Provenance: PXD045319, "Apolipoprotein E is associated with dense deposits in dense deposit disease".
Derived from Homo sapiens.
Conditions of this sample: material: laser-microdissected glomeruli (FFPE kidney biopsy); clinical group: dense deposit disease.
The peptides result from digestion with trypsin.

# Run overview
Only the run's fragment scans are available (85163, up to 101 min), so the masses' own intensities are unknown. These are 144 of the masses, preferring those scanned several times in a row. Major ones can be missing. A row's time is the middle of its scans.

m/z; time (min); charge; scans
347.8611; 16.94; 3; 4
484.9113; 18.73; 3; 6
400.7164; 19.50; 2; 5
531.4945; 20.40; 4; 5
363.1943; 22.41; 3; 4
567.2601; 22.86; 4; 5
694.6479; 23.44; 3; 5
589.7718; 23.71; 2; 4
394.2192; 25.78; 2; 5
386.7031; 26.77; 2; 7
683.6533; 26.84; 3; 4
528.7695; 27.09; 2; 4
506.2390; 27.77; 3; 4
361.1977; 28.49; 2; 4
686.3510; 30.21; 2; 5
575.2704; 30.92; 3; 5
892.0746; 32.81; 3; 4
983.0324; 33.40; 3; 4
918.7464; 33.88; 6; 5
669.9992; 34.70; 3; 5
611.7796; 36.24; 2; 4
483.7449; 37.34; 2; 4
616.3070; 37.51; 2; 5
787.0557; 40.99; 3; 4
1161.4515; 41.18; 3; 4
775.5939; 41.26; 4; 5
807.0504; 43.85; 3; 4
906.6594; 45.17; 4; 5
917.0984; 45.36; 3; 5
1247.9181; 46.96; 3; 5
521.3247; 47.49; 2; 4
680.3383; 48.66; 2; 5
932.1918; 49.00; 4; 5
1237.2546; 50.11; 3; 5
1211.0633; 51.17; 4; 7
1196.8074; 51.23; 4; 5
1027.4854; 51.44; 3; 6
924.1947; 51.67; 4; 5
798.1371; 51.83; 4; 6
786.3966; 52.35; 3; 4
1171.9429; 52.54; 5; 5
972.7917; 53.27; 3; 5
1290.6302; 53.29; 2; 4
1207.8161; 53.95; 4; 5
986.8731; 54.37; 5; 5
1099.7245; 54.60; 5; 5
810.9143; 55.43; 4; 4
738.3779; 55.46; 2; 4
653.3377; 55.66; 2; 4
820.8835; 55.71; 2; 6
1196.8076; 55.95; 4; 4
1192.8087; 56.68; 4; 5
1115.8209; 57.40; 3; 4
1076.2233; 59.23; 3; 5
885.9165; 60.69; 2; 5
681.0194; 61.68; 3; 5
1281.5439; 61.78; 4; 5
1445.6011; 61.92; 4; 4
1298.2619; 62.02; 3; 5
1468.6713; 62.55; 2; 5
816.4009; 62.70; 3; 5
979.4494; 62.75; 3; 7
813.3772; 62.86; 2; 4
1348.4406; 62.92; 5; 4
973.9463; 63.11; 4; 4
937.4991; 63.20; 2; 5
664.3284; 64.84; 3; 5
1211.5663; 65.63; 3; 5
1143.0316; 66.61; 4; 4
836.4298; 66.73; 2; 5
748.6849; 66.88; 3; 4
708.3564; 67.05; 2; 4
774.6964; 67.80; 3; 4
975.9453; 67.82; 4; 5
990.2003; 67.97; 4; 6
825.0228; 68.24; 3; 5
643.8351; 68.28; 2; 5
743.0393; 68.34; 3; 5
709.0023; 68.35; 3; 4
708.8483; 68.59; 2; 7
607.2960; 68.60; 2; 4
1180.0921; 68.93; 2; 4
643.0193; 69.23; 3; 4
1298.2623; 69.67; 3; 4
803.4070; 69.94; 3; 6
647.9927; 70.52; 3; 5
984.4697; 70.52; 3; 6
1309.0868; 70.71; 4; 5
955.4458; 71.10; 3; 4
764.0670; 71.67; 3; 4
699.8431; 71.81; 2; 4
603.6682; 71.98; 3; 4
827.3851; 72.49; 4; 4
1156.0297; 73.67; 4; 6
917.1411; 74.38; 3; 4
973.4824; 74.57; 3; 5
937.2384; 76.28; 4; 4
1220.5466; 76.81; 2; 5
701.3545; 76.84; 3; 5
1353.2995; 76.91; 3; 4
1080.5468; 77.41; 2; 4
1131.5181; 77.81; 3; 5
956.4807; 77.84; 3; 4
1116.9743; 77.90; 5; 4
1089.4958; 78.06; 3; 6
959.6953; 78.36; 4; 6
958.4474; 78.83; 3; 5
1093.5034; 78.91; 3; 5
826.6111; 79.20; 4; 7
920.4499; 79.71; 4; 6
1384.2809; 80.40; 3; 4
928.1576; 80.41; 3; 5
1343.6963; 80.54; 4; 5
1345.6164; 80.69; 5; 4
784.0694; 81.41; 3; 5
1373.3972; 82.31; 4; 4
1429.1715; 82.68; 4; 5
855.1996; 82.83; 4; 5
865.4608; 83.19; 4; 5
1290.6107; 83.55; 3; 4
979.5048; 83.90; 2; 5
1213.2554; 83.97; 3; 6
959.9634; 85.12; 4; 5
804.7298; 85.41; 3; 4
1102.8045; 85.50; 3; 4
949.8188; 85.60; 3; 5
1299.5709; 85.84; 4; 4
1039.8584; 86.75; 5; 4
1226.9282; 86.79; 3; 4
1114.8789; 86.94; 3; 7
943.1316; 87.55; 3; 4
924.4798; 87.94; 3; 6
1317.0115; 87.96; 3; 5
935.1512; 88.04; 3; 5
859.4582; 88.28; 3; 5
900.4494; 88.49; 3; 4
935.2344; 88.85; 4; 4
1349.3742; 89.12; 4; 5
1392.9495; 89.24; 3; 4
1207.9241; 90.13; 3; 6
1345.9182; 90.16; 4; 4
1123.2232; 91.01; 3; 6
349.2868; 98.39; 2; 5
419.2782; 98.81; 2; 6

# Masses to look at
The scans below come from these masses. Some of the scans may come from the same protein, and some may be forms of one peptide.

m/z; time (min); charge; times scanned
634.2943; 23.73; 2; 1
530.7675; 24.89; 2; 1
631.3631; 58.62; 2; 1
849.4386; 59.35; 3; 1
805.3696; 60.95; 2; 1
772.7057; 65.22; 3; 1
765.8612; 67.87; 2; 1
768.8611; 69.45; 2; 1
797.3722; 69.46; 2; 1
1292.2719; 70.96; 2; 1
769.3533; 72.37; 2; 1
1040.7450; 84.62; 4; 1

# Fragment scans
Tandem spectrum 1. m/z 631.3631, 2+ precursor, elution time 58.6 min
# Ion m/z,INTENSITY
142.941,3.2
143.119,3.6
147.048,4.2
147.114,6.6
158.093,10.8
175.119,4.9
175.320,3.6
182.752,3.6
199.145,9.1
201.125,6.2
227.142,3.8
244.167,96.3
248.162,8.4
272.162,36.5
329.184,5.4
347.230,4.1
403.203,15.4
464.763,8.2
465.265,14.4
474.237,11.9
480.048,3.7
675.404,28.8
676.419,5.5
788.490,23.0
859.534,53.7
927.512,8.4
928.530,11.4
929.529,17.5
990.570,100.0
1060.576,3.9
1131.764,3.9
Best hit: (cam)-TLMALGSLAVTK
Confidence in the match: 65%
Source protein: Transgelin (TAGLN, Q01995), if the peptide is right
Peak annotations: 147.11 -> y1; 248.16 -> y2; 347.23 -> y3; 675.40 -> y7; 788.49 -> y8; 859.53 -> y9; 990.57 -> y10; 272.16 -> b2; 403.20 -> b3; 474.24 -> b4; 244.17 -> a2; 201.13 -> internal SL; 329.18 -> internal ALGS

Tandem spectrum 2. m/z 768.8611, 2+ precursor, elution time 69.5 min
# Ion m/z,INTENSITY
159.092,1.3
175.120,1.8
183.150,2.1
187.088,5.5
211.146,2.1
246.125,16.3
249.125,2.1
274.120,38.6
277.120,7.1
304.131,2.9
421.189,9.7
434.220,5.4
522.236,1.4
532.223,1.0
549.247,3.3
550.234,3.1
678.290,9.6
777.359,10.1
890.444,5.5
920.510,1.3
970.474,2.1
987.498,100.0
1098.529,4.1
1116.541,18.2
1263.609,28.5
Best hit: SWFEPLVEDMQR
Confidence in the match: 99%
Source protein: Apolipoprotein E (APOE, P02649)
Peak annotations: 175.12 -> y1; 434.22 -> y3; 549.25 -> y4; 678.29 -> y5; 777.36 -> y6; 890.44 -> y7; 987.50 -> y8; 1116.54 -> y9; 1263.61 -> y10; 274.12 -> b2; 421.19 -> b3; 550.23 -> b4; 1098.53 -> y9-H2O; 532.22 -> b4-H2O; 970.47 -> b8-H2O; 246.13 -> a2; 522.24 -> a4; 183.15 -> internal PL-CO; 211.15 -> internal PL; 249.13 -> internal FE-CO; 277.12 -> internal FE; 159.09 -> imm W

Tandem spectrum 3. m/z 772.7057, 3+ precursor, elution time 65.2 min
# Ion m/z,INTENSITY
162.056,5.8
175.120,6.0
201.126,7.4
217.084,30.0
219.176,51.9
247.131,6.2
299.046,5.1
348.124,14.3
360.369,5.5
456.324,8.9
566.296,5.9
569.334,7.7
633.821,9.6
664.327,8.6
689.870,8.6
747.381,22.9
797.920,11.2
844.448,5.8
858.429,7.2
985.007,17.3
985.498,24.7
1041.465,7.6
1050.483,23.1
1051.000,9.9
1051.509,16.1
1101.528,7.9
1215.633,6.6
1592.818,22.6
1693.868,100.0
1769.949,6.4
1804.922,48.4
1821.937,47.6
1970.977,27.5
Best hit: TDMFQTVDLFEGK(me)DMAAVQR
Confidence in the match: 30%
Close rivals: TDMFQTVDLFE(me)GKDMAAVQR [5%]
Same sequence; the site is what is uncertain.
Source protein: Transgelin (TAGLN, Q01995), if the peptide is right
Peak annotations (first sequence): 175.12 -> y1; 689.87 -> y12++; 747.38 -> y13++; 1592.82 -> y14; 1693.87 -> y15; 1821.94 -> y16; 985.01 -> y17++; 217.08 -> b2; 348.12 -> b3; 1101.53 -> y10-NH3; 1804.92 -> y16-NH3; 201.13 -> internal TV

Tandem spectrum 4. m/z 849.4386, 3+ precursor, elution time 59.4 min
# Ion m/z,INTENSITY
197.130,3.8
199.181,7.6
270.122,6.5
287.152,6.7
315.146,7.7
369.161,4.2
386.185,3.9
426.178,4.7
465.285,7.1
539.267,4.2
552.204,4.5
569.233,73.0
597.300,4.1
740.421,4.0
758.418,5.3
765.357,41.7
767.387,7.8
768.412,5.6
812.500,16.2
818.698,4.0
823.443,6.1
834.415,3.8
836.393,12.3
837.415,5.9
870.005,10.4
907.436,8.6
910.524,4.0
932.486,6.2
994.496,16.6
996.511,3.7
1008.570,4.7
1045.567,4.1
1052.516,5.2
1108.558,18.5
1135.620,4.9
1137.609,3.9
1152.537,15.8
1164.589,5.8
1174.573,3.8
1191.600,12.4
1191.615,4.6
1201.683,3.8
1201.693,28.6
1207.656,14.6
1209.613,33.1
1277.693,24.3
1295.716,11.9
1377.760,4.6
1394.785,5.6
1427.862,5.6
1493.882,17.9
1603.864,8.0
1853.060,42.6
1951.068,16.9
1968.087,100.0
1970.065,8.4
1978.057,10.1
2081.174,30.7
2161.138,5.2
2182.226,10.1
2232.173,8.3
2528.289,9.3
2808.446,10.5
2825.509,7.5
Best hit: QWAGLVEK(me)VQAAVGTSAAPVPSDNH
Confidence in the match: 35%
Source protein: Apolipoprotein E (APOE, P02649), if the peptide is right
Peak annotations: 270.12 -> y2; 569.23 -> y5; 765.36 -> y7; 836.39 -> y8; 907.44 -> y9; 1152.54 -> y12; 2161.14 -> y22; 2232.17 -> y23; 315.15 -> b2; 386.19 -> b3; 1295.72 -> b12; 1394.79 -> b13; 552.20 -> y5-NH3; 369.16 -> b3-NH3; 426.18 -> b4-NH3; 539.27 -> b5-NH3; 1135.62 -> b10-H2O; 1207.66 -> b11-NH3; 1377.76 -> b13-NH3; 768.41 -> b15-NH3++; 287.15 -> a2; 197.13 -> internal PV

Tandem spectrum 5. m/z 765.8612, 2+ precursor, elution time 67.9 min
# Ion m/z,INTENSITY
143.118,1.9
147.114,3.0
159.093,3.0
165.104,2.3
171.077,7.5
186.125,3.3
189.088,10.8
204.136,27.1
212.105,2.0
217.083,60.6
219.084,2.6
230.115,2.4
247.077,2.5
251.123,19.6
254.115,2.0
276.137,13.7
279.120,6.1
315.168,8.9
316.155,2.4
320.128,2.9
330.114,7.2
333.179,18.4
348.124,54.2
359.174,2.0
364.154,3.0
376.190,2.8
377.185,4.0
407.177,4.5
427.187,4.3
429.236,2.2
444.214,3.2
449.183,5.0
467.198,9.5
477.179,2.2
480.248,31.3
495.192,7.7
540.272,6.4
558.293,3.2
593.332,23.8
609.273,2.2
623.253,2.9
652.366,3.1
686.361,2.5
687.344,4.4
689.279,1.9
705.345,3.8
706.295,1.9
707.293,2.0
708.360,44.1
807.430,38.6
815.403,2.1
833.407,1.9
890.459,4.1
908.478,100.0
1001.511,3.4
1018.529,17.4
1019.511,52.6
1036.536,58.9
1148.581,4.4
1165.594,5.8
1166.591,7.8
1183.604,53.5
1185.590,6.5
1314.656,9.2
Best hit: TDMFQTVDLFEGK
Confidence in the match: 99%
Source protein: Transgelin (TAGLN, Q01995)
Peak annotations: 147.11 -> y1; 204.14 -> y2; 333.18 -> y3; 480.25 -> y4; 593.33 -> y5; 708.36 -> y6; 807.43 -> y7; 908.48 -> y8; 1036.54 -> y9; 1183.60 -> y10; 1314.66 -> y11; 217.08 -> b2; 348.12 -> b3; 495.19 -> b4; 623.25 -> b5; 186.13 -> y2-H2O; 315.17 -> y3-H2O; 316.16 -> y3-NH3; 890.46 -> y8-H2O; 1018.53 -> y9-H2O; 1019.51 -> y9-NH3; 1165.59 -> y10-H2O; 330.11 -> b3-H2O; 477.18 -> b4-H2O; 706.30 -> b6-H2O; 189.09 -> a2; 320.13 -> a3; 467.20 -> a4; 212.11 -> internal QT-H2O; 230.12 -> internal QT; 247.08 -> internal DM; 251.12 -> internal MF-CO; 276.14 -> internal FQ; 279.12 -> internal MF; 359.17 -> internal FQT-H2O; 376.19 -> internal DLF; 377.19 -> internal FQT; 407.18 -> internal MFQ; 429.24 -> internal TVDL; 444.21 -> internal QTVD; 1166.59 -> y10-H2O isotope

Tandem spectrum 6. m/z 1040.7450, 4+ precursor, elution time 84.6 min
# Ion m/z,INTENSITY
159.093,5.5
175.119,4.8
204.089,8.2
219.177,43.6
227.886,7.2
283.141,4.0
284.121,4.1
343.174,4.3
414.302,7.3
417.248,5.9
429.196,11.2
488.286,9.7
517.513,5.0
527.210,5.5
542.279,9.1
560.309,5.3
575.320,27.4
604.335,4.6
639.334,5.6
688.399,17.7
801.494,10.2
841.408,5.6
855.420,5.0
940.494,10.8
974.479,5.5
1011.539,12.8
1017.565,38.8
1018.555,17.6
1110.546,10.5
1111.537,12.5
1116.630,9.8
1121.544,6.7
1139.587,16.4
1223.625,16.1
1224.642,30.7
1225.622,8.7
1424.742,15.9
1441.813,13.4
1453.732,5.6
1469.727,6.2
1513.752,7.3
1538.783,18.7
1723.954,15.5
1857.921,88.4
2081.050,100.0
Best hit: LDLLEEQVAGAMQAC(cam)GQLC(cam)SGAPGEQDSQVSEILSALER
Confidence in the match: 90%
Source protein: EMILIN-1 (EMILIN1, Q9Y6C2)
Peak annotations: 175.12 -> y1; 417.25 -> y3; 488.29 -> y4; 575.32 -> y5; 688.40 -> y6; 801.49 -> y7; 1017.57 -> y9; 1116.63 -> y10; 1857.92 -> y17; 940.49 -> b8; 1011.54 -> b9; 1139.59 -> b11; 1469.73 -> b14; 283.14 -> internal GAPG; 527.21 -> internal PGEQD

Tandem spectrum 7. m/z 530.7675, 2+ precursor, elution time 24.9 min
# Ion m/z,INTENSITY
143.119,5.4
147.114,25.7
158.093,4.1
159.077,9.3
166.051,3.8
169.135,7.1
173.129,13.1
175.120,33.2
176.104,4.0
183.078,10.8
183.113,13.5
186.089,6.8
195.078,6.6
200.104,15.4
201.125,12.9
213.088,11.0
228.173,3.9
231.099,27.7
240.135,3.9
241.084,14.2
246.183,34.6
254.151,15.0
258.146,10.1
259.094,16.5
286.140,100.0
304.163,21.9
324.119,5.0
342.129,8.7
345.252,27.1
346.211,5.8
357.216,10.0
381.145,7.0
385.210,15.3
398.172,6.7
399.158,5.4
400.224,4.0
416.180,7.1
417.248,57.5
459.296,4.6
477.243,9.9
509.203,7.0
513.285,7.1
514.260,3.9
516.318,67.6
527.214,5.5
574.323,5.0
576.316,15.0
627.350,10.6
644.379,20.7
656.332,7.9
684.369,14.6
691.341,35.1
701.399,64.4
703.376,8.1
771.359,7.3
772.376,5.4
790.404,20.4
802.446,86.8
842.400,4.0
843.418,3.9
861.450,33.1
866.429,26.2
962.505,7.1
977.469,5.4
Best hit: EETGQVLER
Confidence in the match: 99%
Source protein: Cell surface glycoprotein MUC18 (MCAM, P43121)
Peak annotations: 175.12 -> y1; 304.16 -> y2; 417.25 -> y3; 516.32 -> y4; 644.38 -> y5; 701.40 -> y6; 802.45 -> y7; 259.09 -> b2; 158.09 -> y1-NH3; 400.22 -> y3-NH3; 627.35 -> y5-NH3; 684.37 -> y6-NH3; 241.08 -> b2-H2O; 342.13 -> b3-H2O; 399.16 -> b4-H2O; 527.21 -> b5-H2O; 231.10 -> a2; 159.08 -> internal TG; 186.09 -> internal GQ; 416.18 -> internal ETGQ

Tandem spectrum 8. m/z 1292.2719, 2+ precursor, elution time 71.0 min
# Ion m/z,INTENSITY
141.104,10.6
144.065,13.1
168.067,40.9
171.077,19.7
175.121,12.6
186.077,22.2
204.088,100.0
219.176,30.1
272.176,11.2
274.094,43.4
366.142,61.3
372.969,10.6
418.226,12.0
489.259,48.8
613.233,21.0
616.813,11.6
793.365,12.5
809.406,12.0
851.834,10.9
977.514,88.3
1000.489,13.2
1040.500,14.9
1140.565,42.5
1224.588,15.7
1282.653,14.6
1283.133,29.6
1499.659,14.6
Best hit: no reliable match

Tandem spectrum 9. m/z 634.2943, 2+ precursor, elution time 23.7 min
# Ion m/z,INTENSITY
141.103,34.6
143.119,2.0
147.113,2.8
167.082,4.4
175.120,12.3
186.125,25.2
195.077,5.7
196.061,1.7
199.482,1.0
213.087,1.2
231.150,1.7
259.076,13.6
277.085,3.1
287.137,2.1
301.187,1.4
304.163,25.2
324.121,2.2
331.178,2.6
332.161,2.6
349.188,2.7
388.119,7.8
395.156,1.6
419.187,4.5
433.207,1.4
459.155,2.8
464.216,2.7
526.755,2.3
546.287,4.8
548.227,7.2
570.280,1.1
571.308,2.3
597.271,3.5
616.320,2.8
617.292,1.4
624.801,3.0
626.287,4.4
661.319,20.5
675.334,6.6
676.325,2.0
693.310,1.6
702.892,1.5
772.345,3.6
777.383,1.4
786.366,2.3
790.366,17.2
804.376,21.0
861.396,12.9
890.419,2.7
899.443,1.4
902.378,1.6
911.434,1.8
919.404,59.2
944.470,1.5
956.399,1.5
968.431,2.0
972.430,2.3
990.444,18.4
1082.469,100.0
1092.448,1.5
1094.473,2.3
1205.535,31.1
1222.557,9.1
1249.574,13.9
Best hit: (cam)-KYDEELEER
Confidence in the match: 75%
Close rivals: K(cam)YDEELEER [15%]
Same sequence; the site is what is uncertain.
Source protein: Transgelin (TAGLN, Q01995)
Peak annotations (first sequence): 175.12 -> y1; 304.16 -> y2; 433.21 -> y3; 546.29 -> y4; 675.33 -> y5; 804.38 -> y6; 919.40 -> y7; 1082.47 -> y8; 186.13 -> b1; 349.19 -> b2; 464.22 -> b3; 287.14 -> y2-NH3; 786.37 -> y6-H2O; 902.38 -> y7-NH3; 331.18 -> b2-H2O; 332.16 -> b2-NH3

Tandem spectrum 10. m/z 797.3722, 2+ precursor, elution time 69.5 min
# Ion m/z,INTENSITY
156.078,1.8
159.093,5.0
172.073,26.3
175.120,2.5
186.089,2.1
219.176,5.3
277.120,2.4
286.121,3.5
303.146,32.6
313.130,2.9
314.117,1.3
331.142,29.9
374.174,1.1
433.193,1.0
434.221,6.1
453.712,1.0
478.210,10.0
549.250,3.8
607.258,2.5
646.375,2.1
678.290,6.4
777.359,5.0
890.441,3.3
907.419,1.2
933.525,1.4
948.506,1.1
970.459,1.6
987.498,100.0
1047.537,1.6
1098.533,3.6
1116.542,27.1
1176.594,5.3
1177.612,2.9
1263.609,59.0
Compared with scan 2, the neutral mass is about 57.02 Da heavier. The peaks in common include scan 2's y3, y4, y5, y6, y7, y8, y9 and y10. Moved by the same mass: scan 2's b2 to 331.14, b3 to 478.21, b4 to 607.26.
Best hit: (cam)-SWFEPLVEDMQR
Confidence in the match: 60%
Source protein: Apolipoprotein E (APOE, P02649), if the peptide is right
Peak annotations: 175.12 -> y1; 434.22 -> y3; 549.25 -> y4; 678.29 -> y5; 777.36 -> y6; 890.44 -> y7; 987.50 -> y8; 1116.54 -> y9; 1263.61 -> y10; 331.14 -> b2; 478.21 -> b3; 607.26 -> b4; 1098.53 -> y9-H2O; 313.13 -> b2-H2O; 303.15 -> a2; 277.12 -> internal FE; 374.17 -> internal FEP; 159.09 -> imm W

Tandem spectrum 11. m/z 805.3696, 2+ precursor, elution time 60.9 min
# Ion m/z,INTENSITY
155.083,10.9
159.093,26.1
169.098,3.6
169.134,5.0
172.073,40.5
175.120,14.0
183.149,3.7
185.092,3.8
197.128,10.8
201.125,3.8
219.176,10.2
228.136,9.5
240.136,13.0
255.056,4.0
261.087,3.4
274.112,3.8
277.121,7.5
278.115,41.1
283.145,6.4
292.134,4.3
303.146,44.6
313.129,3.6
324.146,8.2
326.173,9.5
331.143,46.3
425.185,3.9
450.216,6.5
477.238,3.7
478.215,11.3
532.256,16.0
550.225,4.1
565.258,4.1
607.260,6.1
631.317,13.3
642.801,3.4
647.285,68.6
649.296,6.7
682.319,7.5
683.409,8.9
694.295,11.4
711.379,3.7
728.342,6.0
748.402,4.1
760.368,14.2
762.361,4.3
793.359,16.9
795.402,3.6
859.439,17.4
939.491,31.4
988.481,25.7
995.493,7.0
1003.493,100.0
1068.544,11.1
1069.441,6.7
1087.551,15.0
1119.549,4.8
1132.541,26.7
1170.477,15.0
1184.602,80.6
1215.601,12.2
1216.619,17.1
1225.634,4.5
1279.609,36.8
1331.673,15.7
Best hit: (cam)-SWFEPLVEDM(ox)QR
Confidence in the match: 55%
Source protein: Apolipoprotein E (APOE, P02649), if the peptide is right
Peak annotations: 175.12 -> y1; 450.22 -> y3; 694.30 -> y5; 793.36 -> y6; 1003.49 -> y8; 1132.54 -> y9; 1279.61 -> y10; 331.14 -> b2; 478.22 -> b3; 607.26 -> b4; 939.49 -> y8-CH4SO; 1068.54 -> y9-CH4SO; 313.13 -> b2-H2O; 303.15 -> a2; 159.09 -> imm W

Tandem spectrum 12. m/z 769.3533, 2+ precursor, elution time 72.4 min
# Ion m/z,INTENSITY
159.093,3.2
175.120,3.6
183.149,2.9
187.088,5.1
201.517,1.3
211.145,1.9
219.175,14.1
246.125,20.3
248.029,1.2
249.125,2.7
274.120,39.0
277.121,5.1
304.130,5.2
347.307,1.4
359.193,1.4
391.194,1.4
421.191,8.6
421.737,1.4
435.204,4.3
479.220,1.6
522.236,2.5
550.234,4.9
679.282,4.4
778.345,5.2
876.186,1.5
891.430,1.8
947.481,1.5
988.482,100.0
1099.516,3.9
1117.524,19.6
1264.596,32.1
Relative to scan 2, this peptide measures about 0.98 Da heavier. The peaks in common include scan 2's b2, b3, b4 and y1. Moved by the same mass: scan 2's y3 to 435.20, y5 to 679.28, y6 to 778.35, y7 to 891.43, y9 to 1117.52.
Best hit: SWFEPLVEDMQ(deam)R
Confidence in the match: 98%
Source protein: Apolipoprotein E (APOE, P02649)
Peak annotations: 175.12 -> y1; 435.20 -> y3; 679.28 -> y5; 778.35 -> y6; 891.43 -> y7; 1117.52 -> y9; 1264.60 -> y10; 274.12 -> b2; 421.19 -> b3; 550.23 -> b4; 988.48 -> b8; 1099.52 -> y9-H2O; 246.13 -> a2; 522.24 -> a4; 183.15 -> internal PL-CO; 211.15 -> internal PL; 249.13 -> internal FE-CO; 277.12 -> internal FE; 159.09 -> imm W

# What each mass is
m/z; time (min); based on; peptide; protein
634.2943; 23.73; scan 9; (cam)-KYDEELEER (site uncertain); TAGLN
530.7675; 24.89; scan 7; EETGQVLER; MCAM
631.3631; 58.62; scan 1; (cam)-TLMALGSLAVTK (uncertain); TAGLN, if the peptide is right
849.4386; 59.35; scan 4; QWAGLVEK(me)VQAAVGTSAAPVPSDNH (only a guess); APOE, if the peptide is right
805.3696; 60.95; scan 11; (cam)-SWFEPLVEDM(ox)QR (uncertain); APOE, if the peptide is right
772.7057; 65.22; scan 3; TDMFQTVDLFEGK(me)DMAAVQR (only a guess); TAGLN, if the peptide is right
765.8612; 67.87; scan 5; TDMFQTVDLFEGK; TAGLN
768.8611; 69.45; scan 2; SWFEPLVEDMQR; APOE
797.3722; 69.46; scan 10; (cam)-SWFEPLVEDMQR (uncertain); APOE, if the peptide is right
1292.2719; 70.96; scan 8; unknown; -
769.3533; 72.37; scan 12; SWFEPLVEDMQ(deam)R; APOE
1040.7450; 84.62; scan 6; LDLLEEQVAGAMQAC(cam)GQLC(cam)SGAPGEQDSQVSEILSALER; EMILIN1

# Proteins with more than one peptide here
- Scans 5 and 9: 2 peptides of Transgelin (TAGLN, Q01995). These scans cover residues 21-29 and 109-121 of its 201 residues. Scans 1 and 3 may belong here too.